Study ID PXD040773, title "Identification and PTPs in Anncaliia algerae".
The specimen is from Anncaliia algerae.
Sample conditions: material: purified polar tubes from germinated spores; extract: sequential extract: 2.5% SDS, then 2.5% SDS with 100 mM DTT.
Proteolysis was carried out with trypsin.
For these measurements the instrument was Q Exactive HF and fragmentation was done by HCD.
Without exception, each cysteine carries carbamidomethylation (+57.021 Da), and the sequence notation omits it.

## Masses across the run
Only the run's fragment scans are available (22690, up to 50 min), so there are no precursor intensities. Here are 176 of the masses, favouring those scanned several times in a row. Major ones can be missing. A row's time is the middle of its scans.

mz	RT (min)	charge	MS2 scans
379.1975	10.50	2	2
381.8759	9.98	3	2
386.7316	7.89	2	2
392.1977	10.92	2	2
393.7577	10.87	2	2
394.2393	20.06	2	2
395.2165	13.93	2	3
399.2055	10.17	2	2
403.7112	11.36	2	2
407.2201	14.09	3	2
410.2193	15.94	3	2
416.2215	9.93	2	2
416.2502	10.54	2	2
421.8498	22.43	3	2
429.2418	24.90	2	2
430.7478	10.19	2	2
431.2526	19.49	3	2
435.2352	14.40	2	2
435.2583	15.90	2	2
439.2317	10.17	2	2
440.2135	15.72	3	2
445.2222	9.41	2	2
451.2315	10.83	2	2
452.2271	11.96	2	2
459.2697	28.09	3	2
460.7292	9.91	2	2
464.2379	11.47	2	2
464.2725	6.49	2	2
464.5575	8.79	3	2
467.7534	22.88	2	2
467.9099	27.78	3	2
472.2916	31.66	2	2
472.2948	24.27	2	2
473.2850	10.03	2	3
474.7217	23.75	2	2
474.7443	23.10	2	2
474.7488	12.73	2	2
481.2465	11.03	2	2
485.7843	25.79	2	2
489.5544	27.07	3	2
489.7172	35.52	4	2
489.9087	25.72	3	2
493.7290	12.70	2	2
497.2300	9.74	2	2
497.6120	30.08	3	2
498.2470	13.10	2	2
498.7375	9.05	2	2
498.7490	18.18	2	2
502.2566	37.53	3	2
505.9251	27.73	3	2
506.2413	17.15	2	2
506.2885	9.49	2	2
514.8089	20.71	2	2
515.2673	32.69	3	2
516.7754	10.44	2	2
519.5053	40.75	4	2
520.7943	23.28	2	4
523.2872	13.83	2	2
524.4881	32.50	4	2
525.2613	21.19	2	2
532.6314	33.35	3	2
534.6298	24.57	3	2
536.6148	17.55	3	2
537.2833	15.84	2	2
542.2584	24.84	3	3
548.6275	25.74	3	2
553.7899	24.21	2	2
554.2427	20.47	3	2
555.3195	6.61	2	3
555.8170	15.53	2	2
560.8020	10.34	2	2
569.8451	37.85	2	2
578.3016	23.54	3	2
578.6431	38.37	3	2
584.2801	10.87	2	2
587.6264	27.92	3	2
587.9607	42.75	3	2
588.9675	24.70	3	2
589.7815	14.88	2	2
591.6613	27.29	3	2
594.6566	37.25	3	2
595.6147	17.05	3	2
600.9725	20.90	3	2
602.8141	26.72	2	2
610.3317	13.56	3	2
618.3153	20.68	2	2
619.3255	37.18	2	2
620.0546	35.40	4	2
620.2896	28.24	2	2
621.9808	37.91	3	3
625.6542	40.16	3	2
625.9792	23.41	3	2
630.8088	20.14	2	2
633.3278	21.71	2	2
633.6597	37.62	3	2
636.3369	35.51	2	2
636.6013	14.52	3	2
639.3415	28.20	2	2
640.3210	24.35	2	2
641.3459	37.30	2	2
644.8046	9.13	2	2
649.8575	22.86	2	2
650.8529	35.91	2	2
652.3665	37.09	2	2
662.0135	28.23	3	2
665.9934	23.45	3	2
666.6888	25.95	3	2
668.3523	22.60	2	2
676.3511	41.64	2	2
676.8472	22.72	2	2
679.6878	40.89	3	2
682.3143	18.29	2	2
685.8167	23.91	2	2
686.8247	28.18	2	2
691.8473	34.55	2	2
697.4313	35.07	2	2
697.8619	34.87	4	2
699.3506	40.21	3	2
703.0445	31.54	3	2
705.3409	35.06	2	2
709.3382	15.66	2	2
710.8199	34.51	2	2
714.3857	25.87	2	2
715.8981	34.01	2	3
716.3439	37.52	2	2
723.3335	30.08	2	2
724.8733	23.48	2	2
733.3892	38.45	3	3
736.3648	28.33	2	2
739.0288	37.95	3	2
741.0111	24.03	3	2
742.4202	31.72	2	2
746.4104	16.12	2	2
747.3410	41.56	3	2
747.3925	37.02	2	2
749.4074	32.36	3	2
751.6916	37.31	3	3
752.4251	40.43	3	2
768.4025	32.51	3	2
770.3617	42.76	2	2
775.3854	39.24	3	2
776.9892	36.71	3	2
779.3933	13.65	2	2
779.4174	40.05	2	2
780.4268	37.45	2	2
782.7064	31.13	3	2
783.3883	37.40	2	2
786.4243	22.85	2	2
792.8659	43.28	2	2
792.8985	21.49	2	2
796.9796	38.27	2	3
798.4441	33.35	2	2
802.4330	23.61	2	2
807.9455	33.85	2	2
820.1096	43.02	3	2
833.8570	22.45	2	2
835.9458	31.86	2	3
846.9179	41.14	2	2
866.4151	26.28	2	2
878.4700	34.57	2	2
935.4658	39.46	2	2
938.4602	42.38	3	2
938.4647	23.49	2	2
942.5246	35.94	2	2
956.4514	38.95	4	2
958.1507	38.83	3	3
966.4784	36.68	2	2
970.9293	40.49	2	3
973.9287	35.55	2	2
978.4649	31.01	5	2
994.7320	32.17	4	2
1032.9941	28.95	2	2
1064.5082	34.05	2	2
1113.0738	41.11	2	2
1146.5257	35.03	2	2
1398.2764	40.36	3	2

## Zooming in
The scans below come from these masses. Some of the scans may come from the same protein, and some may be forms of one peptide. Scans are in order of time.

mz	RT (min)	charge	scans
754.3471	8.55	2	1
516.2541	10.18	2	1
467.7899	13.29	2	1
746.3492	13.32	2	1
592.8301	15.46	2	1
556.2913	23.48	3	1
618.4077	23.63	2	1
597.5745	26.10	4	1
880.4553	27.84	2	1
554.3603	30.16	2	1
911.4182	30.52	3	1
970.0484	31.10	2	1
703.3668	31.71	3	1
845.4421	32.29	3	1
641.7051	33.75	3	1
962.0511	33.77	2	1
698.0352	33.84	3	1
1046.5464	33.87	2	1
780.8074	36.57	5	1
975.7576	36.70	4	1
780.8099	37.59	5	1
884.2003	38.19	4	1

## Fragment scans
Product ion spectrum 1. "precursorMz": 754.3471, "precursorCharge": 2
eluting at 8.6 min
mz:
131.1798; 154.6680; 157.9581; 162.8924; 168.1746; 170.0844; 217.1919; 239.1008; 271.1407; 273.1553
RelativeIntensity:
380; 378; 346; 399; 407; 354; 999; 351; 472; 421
Ion assignments:
ion	m/z
b3	271.1407
Assignment: GNVISDM(ox)KNEPCK
ID confidence: 0.60

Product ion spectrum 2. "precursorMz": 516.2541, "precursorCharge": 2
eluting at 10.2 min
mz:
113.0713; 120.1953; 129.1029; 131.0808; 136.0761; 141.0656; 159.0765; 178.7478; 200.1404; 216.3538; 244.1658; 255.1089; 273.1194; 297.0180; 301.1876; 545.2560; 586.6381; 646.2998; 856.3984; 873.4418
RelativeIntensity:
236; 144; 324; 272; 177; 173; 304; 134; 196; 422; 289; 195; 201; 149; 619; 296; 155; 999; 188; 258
Ion assignments:
ion	m/z
y2	244.1658
y3	301.1876
y5	545.2560
y6	646.2998
b2	159.0765
b3	273.1194
y1-H2O	129.1029
y8-NH3	856.3984
b2-H2O	141.0656
b3-H2O	255.1089
a2	131.0808
Assignment: GTNLTEDGPK
ID confidence: 0.99

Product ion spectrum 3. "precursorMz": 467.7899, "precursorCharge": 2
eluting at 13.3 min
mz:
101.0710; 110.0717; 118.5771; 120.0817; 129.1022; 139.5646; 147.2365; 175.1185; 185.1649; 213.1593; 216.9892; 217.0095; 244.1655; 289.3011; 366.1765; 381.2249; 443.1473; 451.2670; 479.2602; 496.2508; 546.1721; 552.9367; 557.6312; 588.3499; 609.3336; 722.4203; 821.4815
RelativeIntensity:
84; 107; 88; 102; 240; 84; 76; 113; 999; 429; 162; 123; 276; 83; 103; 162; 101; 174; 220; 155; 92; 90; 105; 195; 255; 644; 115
Ion assignments:
ion	m/z
y2	244.1655
y3	381.2249
y4	496.2508
y5	609.3336
y6	722.4203
y7	821.4815
b2	213.1593
y1-H2O	129.1022
a2	185.1649
int(IDH)	366.1765
int(IIDH)	479.2602
H immonium	110.0717
Assignment: IVIIDHPK
ID confidence: 0.99

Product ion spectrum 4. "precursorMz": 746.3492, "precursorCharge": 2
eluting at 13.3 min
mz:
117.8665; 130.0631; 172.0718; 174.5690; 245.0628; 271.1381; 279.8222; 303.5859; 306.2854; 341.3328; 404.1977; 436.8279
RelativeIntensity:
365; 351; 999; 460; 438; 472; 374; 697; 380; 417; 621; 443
Ion assignments:
ion	m/z
y3	404.1977
b2	172.0718
b3	271.1381
Assignment: GNVISDMKNEPCK
ID confidence: 0.90

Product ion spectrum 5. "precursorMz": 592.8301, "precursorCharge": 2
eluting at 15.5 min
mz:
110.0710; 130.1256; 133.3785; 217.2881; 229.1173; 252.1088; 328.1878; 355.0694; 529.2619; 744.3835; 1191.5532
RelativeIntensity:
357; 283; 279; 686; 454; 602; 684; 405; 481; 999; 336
Ion assignments:
ion	m/z
y6	744.3835
b2	229.1173
b3	328.1878
Assignment: LDVLPEDKQK
ID confidence: 0.90

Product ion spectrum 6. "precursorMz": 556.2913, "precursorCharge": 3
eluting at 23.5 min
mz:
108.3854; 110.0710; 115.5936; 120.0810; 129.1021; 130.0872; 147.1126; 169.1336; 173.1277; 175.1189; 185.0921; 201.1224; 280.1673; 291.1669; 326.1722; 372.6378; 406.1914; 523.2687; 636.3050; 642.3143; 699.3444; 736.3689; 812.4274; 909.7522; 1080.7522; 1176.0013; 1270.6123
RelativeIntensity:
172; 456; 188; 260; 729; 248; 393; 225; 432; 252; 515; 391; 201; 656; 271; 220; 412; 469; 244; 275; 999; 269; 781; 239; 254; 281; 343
Ion assignments:
ion	m/z
y1	147.1126
y3	291.1669
y4	406.1914
y6	642.3143
y7	699.3444
y8	812.4274
y12	1270.6123
y15(3+)	523.2687
y1-H2O	129.1021
y1-NH3	130.0872
a2	169.1336
int(SL-CO)	173.1277
int(PS)	185.0921
int(SL)	201.1224
H immonium	110.0710
Assignment: VPSLNACIIGHVDSGK
ID confidence: 0.90

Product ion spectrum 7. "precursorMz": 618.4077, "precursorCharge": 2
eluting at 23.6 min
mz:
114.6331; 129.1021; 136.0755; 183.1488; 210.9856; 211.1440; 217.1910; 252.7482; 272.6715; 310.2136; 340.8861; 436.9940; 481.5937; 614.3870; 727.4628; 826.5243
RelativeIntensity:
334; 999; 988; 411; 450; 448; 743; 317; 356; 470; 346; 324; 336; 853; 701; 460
Ion assignments:
ion	m/z
y6	614.3870
y7	727.4628
y8	826.5243
y1-H2O	129.1021
int(PIV)	310.2136
Assignment: KAPIVIPISGLK
ID confidence: 0.80

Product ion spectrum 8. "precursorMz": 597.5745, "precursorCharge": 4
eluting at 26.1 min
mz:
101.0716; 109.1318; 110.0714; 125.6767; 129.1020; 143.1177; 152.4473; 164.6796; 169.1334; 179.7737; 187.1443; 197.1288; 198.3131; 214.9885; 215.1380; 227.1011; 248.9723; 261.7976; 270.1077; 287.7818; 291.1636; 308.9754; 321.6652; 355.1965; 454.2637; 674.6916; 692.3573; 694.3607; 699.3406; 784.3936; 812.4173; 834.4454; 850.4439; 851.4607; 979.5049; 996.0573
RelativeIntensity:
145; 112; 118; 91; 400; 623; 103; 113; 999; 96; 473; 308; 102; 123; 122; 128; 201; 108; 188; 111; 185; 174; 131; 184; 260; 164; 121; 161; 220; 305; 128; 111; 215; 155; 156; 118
Against scan 6, the neutral mass is about 720.42 Da heavier. Shared peaks include scan 6's y3, y7 and y8.
Ion assignments:
ion	m/z
y3	291.1636
y6(2+)	321.6652
y7	699.3406
y8	812.4173
y13(2+)	692.3573
y15(2+)	784.3936
y1-H2O	129.1020
a2	143.1177
int(PEK)	355.1965
int(VPEK)	454.2637
H immonium	110.0714
Assignment: AVPVPEKVPSLNACIIGHVDSGK
ID confidence: 0.90

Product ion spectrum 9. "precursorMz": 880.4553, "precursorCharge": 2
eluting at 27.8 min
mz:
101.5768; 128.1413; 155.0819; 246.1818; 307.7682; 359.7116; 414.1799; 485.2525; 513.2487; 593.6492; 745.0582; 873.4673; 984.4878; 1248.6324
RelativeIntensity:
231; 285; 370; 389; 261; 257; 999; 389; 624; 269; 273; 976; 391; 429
Ion assignments:
ion	m/z
y2	246.1818
y9	873.4673
b2	155.0819
b4	414.1799
b5	513.2487
b9	984.4878
a5	485.2525
Assignment: PGMQVVFQPSGVTGEVK
ID confidence: 0.90

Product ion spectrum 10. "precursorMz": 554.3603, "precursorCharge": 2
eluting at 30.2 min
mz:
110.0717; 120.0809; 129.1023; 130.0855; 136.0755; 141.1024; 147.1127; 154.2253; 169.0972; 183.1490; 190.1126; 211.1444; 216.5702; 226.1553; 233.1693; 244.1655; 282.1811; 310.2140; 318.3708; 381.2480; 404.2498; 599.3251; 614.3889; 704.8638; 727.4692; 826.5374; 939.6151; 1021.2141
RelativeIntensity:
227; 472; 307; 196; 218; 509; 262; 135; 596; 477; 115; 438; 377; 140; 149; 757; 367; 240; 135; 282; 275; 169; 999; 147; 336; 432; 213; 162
Ion assignments:
ion	m/z
y1	147.1127
y4	404.2498
y6	614.3889
y7	727.4692
y8	826.5374
y9	939.6151
b2	169.0972
b3	282.1811
b4	381.2480
y1-H2O	129.1023
y1-NH3	130.0855
a2	141.1024
int(PI-CO)	183.1490
int(PI)	211.1444
int(PIV)	310.2140
Assignment: APIVIPISGLK
ID confidence: 0.99

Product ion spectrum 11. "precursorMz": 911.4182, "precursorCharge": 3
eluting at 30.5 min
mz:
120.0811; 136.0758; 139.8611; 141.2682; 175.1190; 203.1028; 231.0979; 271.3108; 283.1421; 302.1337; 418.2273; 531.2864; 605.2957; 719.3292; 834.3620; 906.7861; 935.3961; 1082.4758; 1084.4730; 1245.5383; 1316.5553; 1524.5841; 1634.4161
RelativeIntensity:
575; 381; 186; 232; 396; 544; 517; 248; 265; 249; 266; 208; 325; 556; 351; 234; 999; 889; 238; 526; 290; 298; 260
Ion assignments:
ion	m/z
y1	175.1190
y5	605.2957
y6	719.3292
y7	834.3620
y8	935.3961
y9	1082.4758
y10	1245.5383
y11	1316.5553
b2	231.0979
b3	302.1337
a2	203.1028
F immonium	120.0811
Y immonium	136.0758
Assignment: TEAENNNKPSFALAYFTDNTEAER
ID confidence: 0.90

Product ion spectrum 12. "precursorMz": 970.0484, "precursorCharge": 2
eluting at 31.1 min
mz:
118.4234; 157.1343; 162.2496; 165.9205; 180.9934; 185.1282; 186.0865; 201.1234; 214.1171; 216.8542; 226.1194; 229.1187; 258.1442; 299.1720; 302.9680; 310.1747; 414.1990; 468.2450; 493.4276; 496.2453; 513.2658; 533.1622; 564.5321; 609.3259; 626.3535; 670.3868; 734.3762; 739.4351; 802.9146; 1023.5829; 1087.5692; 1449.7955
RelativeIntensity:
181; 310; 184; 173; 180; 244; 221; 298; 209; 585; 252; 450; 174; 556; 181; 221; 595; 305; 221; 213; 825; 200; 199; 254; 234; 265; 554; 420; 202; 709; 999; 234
Ion assignments:
ion	m/z
y6	734.3762
b2	229.1187
b4	414.1990
b5	513.2658
b6	626.3535
b7	739.4351
y2-H2O	258.1442
y9-CH4SO	1023.5829
b5-NH3	496.2453
b6-NH3	609.3259
a2	201.1234
int(LA-CO)	157.1343
int(LA)	185.1282
int(AN)	186.0865
int(NV)	214.1171
int(PQ)	226.1194
int(LAN)	299.1720
Assignment: DLANVILIPQKPTIM(ox)EK
ID confidence: 0.90

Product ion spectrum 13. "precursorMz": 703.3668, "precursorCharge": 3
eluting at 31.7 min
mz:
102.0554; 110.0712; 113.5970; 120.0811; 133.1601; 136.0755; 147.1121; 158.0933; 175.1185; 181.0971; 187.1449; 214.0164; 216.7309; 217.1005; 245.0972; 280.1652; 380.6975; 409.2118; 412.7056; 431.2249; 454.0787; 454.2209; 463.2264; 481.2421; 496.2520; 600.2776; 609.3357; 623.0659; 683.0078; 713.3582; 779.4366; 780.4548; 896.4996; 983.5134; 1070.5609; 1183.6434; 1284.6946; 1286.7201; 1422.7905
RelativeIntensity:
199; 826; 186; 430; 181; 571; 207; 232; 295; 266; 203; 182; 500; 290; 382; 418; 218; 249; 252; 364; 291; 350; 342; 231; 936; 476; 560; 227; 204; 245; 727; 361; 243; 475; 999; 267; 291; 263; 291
Ion assignments:
ion	m/z
y1	175.1185
y4	496.2520
y5	609.3357
y7	779.4366
y10	1070.5609
y11	1183.6434
y12	1284.6946
b2	245.0972
b7(2+)	412.7056
b8(2+)	463.2264
y1-NH3	158.0933
b2-CH4SO	181.0971
b3-CH4SO	280.1652
b8-H2O(2+)	454.2209
a2	217.1005
int(TEIH)	481.2421
E immonium	102.0554
H immonium	110.0712
F immonium	120.0811
Y immonium	136.0755
Assignment: M(ox)PVTEIHTISGFGLIYTGR
ID confidence: 0.99

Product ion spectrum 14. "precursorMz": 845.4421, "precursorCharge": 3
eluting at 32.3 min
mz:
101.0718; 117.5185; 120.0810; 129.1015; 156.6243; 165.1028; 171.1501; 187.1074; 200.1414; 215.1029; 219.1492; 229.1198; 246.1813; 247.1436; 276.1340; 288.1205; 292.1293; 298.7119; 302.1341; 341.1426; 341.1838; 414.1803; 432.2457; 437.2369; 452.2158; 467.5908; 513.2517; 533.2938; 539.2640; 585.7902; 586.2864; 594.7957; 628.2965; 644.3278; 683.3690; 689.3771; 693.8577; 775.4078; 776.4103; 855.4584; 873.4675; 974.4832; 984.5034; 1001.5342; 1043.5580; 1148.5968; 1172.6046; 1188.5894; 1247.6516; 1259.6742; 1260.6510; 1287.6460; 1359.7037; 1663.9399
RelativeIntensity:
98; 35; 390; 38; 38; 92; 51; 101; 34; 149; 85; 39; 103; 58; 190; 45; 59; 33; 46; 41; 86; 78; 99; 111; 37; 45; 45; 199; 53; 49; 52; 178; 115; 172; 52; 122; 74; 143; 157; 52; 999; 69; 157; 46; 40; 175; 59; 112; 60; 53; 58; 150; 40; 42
Relative to scan 9, the neutral mass is about 774.41 Da heavier. Recurring here: scan 9's y2 and y9. Moved by the same mass: that scan's b4 to 1188.5894 (b11 here), b5 to 1287.6460 (b12 here).
Ion assignments:
ion	m/z
y2	246.1813
y4	432.2457
y5	533.2938
y7	689.3771
y8	776.4103
y9	873.4675
y9(2+)	437.2369
y10	1001.5342
y11	1148.5968
y12	1247.6516
b2	215.1029
b3	302.1341
b7	775.4078
b11	1188.5894
b11(2+)	594.7957
b12	1287.6460
b12(2+)	644.3278
b13(2+)	693.8577
y1-H2O	129.1015
y9-H2O	855.4584
y10-NH3	984.5034
b4-H2O	341.1426
b11-H2O(2+)	585.7902
b11-NH3(2+)	586.2864
a2	187.1074
int(VF-CO)	219.1492
int(EV)	229.1198
int(VF)	247.1436
int(FQ)	276.1340
int(TGE)	288.1205
int(SGF)	292.1293
int(PSGV)	341.1838
int(PGMQ)	414.1803
int(PGMQV)	513.2517
Q immonium	101.0718
F immonium	120.0810
Assignment: VDSGFIRPGMQVVFQPSGVTGEVK
ID confidence: 0.99

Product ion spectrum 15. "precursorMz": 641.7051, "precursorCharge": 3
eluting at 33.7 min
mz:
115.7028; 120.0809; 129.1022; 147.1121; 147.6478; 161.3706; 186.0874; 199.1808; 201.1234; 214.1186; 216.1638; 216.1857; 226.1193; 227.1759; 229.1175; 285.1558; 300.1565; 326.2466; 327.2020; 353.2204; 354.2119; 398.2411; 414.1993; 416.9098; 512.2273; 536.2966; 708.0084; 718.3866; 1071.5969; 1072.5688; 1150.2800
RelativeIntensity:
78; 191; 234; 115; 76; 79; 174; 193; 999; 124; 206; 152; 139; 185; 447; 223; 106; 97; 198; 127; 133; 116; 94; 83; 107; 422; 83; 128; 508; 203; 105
Compared with scan 12, the neutral mass is about 15.99 Da lighter. The peaks in common include scan 12's b2 and b4. Shifted by that mass: scan 12's y6 to 718.3866.
Ion assignments:
ion	m/z
y1	147.1121
y6	718.3866
y9	1071.5969
y9(2+)	536.2966
b2	229.1175
b3	300.1565
b4	414.1993
y1-H2O	129.1022
a2	201.1234
int(AN)	186.0874
int(IL-CO)	199.1808
int(NV)	214.1186
int(PQ)	226.1193
int(IL)	227.1759
int(ANV)	285.1558
int(VIL)	326.2466
int(NVI)	327.2020
int(PQK)	354.2119
int(LANV)	398.2411
Assignment: DLANVILIPQKPTIMEK
ID confidence: 0.90

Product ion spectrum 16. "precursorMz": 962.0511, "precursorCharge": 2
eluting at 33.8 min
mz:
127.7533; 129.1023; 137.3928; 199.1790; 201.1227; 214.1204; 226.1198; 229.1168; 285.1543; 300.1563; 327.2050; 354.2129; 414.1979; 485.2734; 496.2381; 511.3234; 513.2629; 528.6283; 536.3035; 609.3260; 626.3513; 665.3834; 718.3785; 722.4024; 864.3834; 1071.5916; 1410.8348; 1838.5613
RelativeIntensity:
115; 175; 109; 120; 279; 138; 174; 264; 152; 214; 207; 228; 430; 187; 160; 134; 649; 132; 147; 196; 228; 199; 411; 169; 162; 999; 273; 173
Same neutral mass as scan 15, at another charge and at about the same time. Shared peaks include that scan's b2, b3, b4, y6, y9 and y9(2+).
Ion assignments:
ion	m/z
y6	718.3785
y9	1071.5916
y9(2+)	536.3035
y12	1410.8348
b2	229.1168
b3	300.1563
b4	414.1979
b5	513.2629
b6	626.3513
y1-H2O	129.1023
b5-NH3	496.2381
b6-NH3	609.3260
b7-NH3	722.4024
a2	201.1227
a5	485.2734
int(NV)	214.1204
int(PQ)	226.1198
int(ANV)	285.1543
int(NVI)	327.2050
int(PQK)	354.2129
Assignment: DLANVILIPQKPTIMEK
ID confidence: 0.90

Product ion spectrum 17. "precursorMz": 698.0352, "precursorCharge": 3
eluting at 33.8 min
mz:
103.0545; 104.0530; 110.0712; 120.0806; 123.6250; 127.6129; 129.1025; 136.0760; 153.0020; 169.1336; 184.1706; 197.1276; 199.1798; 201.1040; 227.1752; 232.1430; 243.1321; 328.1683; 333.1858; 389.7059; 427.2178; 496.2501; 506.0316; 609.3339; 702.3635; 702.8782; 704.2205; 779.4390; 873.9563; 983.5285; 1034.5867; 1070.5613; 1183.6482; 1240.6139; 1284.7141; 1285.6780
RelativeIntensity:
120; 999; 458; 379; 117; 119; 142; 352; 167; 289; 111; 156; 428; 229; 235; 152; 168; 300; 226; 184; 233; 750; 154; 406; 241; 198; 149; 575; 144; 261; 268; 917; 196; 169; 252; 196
Relative to scan 13, the neutral mass is about 15.99 Da lighter. Shared peaks include scan 13's y4, y5, y7, y10 and y11.
Ion assignments:
ion	m/z
y2	232.1430
y3	333.1858
y4	496.2501
y5	609.3339
y7	779.4390
y9	983.5285
y10	1070.5613
y11	1183.6482
b3	328.1683
y16-H2O(2+)	873.9563
a2	201.1040
int(PV-CO)	169.1336
int(PV)	197.1276
int(LI-CO)	199.1798
int(LI)	227.1752
int(EI)	243.1321
int(PVTE)	427.2178
M immonium	104.0530
H immonium	110.0712
F immonium	120.0806
Y immonium	136.0760
Assignment: MPVTEIHTISGFGLIYTGR
ID confidence: 0.99

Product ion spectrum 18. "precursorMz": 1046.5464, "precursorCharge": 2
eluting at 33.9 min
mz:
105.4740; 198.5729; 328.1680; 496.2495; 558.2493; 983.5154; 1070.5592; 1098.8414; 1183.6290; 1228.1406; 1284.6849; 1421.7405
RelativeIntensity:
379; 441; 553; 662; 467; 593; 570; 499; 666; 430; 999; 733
The same neutral mass as scan 17, at another charge and at about the same time. Recurring here: that scan's b3, y4, y9, y10 and y11.
Ion assignments:
ion	m/z
y4	496.2495
y9	983.5154
y10	1070.5592
y11	1183.6290
y12	1284.6849
y13	1421.7405
b3	328.1680
b5	558.2493
Assignment: MPVTEIHTISGFGLIYTGR
ID confidence: 0.90

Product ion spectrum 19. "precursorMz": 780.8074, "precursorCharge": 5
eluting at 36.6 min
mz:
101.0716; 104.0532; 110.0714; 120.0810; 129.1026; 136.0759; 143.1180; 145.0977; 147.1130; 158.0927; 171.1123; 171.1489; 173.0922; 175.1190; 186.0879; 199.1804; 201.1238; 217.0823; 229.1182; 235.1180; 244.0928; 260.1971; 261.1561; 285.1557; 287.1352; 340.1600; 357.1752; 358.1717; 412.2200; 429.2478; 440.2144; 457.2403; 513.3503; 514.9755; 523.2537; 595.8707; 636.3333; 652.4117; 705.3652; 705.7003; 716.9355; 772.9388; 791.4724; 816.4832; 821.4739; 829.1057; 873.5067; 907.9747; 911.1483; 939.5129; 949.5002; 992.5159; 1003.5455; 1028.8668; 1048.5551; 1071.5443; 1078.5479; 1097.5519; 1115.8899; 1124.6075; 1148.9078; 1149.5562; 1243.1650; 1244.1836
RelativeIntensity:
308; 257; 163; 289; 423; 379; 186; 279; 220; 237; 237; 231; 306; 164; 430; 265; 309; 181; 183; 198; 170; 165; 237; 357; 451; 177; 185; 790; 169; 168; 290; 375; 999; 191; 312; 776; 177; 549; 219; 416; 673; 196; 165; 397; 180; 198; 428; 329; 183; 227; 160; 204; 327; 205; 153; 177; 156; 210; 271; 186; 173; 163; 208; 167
Ion assignments:
ion	m/z
y1	175.1190
y4	513.3503
y10(2+)	595.8707
y11(2+)	652.4117
y12(2+)	716.9355
y14(2+)	816.4832
y15(2+)	873.5067
y22(2+)	1243.1650
b2	173.0922
b3	287.1352
b4	358.1717
b5	457.2403
y1-NH3	158.0927
b4-H2O	340.1600
b5-NH3	440.2144
a2	145.0977
a5	429.2478
int(AV-CO)	143.1180
int(AV)	171.1123
int(AN)	186.0879
int(SI)	201.1238
int(EN)	244.0928
int(NAV)	285.1557
Q immonium	101.0716
M immonium	104.0532
H immonium	110.0714
Assignment: TANAVVDENGSIMIHTLEGAMNAQEIPIRPVDKPLR
ID confidence: 0.90

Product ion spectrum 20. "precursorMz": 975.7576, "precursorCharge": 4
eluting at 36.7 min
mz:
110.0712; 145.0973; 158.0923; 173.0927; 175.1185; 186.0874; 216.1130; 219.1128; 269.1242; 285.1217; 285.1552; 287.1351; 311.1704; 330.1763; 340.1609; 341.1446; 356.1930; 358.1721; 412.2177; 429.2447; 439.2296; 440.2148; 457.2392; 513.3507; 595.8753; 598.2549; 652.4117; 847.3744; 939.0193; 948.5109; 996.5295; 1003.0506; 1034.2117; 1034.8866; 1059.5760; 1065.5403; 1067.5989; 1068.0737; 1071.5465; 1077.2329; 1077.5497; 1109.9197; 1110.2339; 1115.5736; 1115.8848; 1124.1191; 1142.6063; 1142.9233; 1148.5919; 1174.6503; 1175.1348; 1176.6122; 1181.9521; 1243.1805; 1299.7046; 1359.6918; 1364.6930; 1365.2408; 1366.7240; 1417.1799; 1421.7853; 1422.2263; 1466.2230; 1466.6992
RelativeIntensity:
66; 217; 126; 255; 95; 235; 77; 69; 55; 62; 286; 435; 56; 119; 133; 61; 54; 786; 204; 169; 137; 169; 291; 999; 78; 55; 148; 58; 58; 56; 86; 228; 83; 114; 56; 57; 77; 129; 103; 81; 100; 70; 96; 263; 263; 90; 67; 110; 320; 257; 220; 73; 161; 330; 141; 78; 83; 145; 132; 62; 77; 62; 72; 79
Same neutral mass as scan 19, in a different charge state and at about the same time. Recurring here: that scan's b3, b4, b5, y1, y4, y10(2+), y11(2+) and y22(2+).
Ion assignments:
ion	m/z
y1	175.1185
y4	513.3507
y10(2+)	595.8753
y11(2+)	652.4117
y16(2+)	939.0193
y18(2+)	1003.0506
y20(2+)	1124.1191
y21(2+)	1174.6503
y22(2+)	1243.1805
y23(2+)	1299.7046
y24(2+)	1365.2408
y25(2+)	1421.7853
y28(3+)	1034.2117
y29(3+)	1077.2329
y30(3+)	1115.5736
y31(3+)	1148.5919
b2	173.0927
b3	287.1351
b4	358.1721
b5	457.2392
y1-NH3	158.0923
b3-H2O	269.1242
b4-H2O	340.1609
b4-NH3	341.1446
b5-H2O	439.2296
b5-NH3	440.2148
a2	145.0973
a4	330.1763
a5	429.2447
int(AN)	186.0874
int(NAV)	285.1552
int(ANAV)	356.1930
H immonium	110.0712
Assignment: TANAVVDENGSIMIHTLEGAMNAQEIPIRPVDKPLR
ID confidence: 0.98

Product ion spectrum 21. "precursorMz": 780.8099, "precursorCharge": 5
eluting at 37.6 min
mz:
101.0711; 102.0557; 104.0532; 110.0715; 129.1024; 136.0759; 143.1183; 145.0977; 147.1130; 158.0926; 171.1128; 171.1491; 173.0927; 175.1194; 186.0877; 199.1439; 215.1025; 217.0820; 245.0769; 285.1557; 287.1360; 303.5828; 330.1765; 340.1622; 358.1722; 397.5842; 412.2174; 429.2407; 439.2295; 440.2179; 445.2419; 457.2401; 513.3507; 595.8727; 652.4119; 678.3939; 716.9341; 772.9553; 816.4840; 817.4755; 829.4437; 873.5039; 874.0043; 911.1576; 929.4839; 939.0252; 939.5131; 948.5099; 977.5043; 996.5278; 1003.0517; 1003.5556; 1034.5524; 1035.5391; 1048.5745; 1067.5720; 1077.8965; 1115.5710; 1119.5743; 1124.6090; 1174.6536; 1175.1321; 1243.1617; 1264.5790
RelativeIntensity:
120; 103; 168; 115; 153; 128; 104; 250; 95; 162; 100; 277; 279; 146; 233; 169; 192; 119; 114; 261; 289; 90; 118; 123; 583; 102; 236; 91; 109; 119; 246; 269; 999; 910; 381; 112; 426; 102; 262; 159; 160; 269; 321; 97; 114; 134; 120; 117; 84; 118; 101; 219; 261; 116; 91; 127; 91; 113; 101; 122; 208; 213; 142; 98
Same neutral mass as scan 20, at another charge. Shared peaks include that scan's y4, y10(2+), y11(2+), y16(2+), y18(2+), y21(2+), y22(2+) and y30(3+).
Ion assignments:
ion	m/z
y1	175.1194
y4	513.3507
y10(2+)	595.8727
y10(3+)	397.5842
y11(2+)	652.4119
y12(2+)	716.9341
y14(2+)	816.4840
y15(2+)	873.5039
y16(2+)	939.0252
y18(2+)	1003.0517
y19(2+)	1067.5720
y21(2+)	1174.6536
y22(2+)	1243.1617
y30(3+)	1115.5710
b2	173.0927
b3	287.1360
b4	358.1722
b5	457.2401
y1-NH3	158.0926
b4-H2O	340.1622
b5-H2O	439.2295
b5-NH3	440.2179
a2	145.0977
a4	330.1765
int(AV-CO)	143.1183
int(AV)	171.1128
int(VV-CO)	171.1491
int(AN)	186.0877
int(VV)	199.1439
int(VD)	215.1025
int(DE-CO)	217.0820
int(DE)	245.0769
int(NAV)	285.1557
int(PIRPVD)	678.3939
Q immonium	101.0711
E immonium	102.0557
M immonium	104.0532
H immonium	110.0715
y15(2+) 13C	874.0043
y18(2+) 13C	1003.5556
Assignment: TANAVVDENGSIMIHTLEGAMNAQEIPIRPVDKPLR
ID confidence: 0.90

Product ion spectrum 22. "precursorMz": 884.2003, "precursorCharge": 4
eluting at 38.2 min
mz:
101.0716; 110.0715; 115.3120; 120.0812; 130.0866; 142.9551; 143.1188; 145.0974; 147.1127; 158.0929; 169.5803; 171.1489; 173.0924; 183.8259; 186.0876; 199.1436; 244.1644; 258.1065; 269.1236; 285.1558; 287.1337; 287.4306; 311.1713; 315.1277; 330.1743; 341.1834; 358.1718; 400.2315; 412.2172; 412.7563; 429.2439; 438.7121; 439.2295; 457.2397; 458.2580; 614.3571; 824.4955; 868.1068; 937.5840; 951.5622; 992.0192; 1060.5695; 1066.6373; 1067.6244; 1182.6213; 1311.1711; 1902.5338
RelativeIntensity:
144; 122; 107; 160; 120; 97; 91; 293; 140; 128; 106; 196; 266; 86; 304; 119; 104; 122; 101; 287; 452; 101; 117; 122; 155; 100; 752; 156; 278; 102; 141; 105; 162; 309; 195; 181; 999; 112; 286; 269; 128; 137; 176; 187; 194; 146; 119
Compared with scan 19, this peptide measures about 366.23 Da lighter. Shared peaks include scan 19's b2, b3, b4 and b5. Moved by the same mass, divided by the ion's charge: that scan's y10(2+) to 412.7563 (y7(2+) here).
Ion assignments:
ion	m/z
y1	147.1127
y4	458.2580
y5	614.3571
y7	824.4955
y7(2+)	412.7563
y8	937.5840
y9	1066.6373
b2	173.0924
b3	287.1337
b4	358.1718
b5	457.2397
y1-NH3	130.0866
b3-H2O	269.1236
b5-H2O	439.2295
a2	145.0974
a4	330.1743
a5	429.2439
int(AN-CO)	158.0929
int(VV-CO)	171.1489
int(AN)	186.0876
int(VV)	199.1436
int(QE)	258.1065
int(NAV)	285.1558
Q immonium	101.0716
H immonium	110.0715
Assignment: TANAVVDENGSIMIHTLEGAMNAQEIPIRPVDK
ID confidence: 0.90

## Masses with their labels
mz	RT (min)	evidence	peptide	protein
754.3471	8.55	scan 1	GNVISDM(ox)KNEPCK (uncertain)	Tr-type G domain-containing protein (A0A059EYL3), if the peptide is right
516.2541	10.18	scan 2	GTNLTEDGPK	Tr-type G domain-containing protein (A0A059EYL3)
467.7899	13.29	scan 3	IVIIDHPK	Tr-type G domain-containing protein (A0A059EYL3)
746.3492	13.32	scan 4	GNVISDMKNEPCK	Tr-type G domain-containing protein (A0A059EYL3)
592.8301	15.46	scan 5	LDVLPEDKQK	Tr-type G domain-containing protein (A0A059EYL3)
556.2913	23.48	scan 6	VPSLNACIIGHVDSGK	Tr-type G domain-containing protein (A0A059EYL3)
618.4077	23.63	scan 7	KAPIVIPISGLK (uncertain)	Tr-type G domain-containing protein (A0A059EYL3), if the peptide is right
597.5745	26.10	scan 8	AVPVPEKVPSLNACIIGHVDSGK	Tr-type G domain-containing protein (A0A059EYL3)
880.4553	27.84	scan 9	PGMQVVFQPSGVTGEVK	Tr-type G domain-containing protein (A0A059EYL3)
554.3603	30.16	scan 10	APIVIPISGLK	Tr-type G domain-containing protein (A0A059EYL3)
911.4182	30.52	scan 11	TEAENNNKPSFALAYFTDNTEAER	Tr-type G domain-containing protein (A0A059EYL3)
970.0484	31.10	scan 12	DLANVILIPQKPTIM(ox)EK	Tr-type G domain-containing protein (A0A059EYL3)
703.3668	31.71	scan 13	M(ox)PVTEIHTISGFGLIYTGR	Tr-type G domain-containing protein (A0A059EYL3)
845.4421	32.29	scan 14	VDSGFIRPGMQVVFQPSGVTGEVK	Tr-type G domain-containing protein (A0A059EYL3)
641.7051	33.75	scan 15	DLANVILIPQKPTIMEK	Tr-type G domain-containing protein (A0A059EYL3)
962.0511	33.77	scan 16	DLANVILIPQKPTIMEK	Tr-type G domain-containing protein (A0A059EYL3)
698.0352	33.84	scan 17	MPVTEIHTISGFGLIYTGR	Tr-type G domain-containing protein (A0A059EYL3)
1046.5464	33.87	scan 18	MPVTEIHTISGFGLIYTGR	Tr-type G domain-containing protein (A0A059EYL3)
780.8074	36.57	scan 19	TANAVVDENGSIMIHTLEGAMNAQEIPIRPVDKPLR	Tr-type G domain-containing protein (A0A059EYL3)
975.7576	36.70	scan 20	TANAVVDENGSIMIHTLEGAMNAQEIPIRPVDKPLR	Tr-type G domain-containing protein (A0A059EYL3)
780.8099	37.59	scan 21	TANAVVDENGSIMIHTLEGAMNAQEIPIRPVDKPLR	Tr-type G domain-containing protein (A0A059EYL3)
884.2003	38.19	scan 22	TANAVVDENGSIMIHTLEGAMNAQEIPIRPVDK	Tr-type G domain-containing protein (A0A059EYL3)

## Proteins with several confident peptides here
- Scans 2, 3, 4, 5, 6, 8, 9, 10, 11, 12, 13, 14, 15, 16, 17, 18, 19, 20, 21 and 22: 14 peptides of Tr-type G domain-containing protein (H312_02492, A0A059EYL3). These scans cover residues 2-24, 48-71, 157-166, 188-208, 227-305, 341-353, 362-369 and 415-431 of its 482 residues. Scans 1 and 7 may belong here too.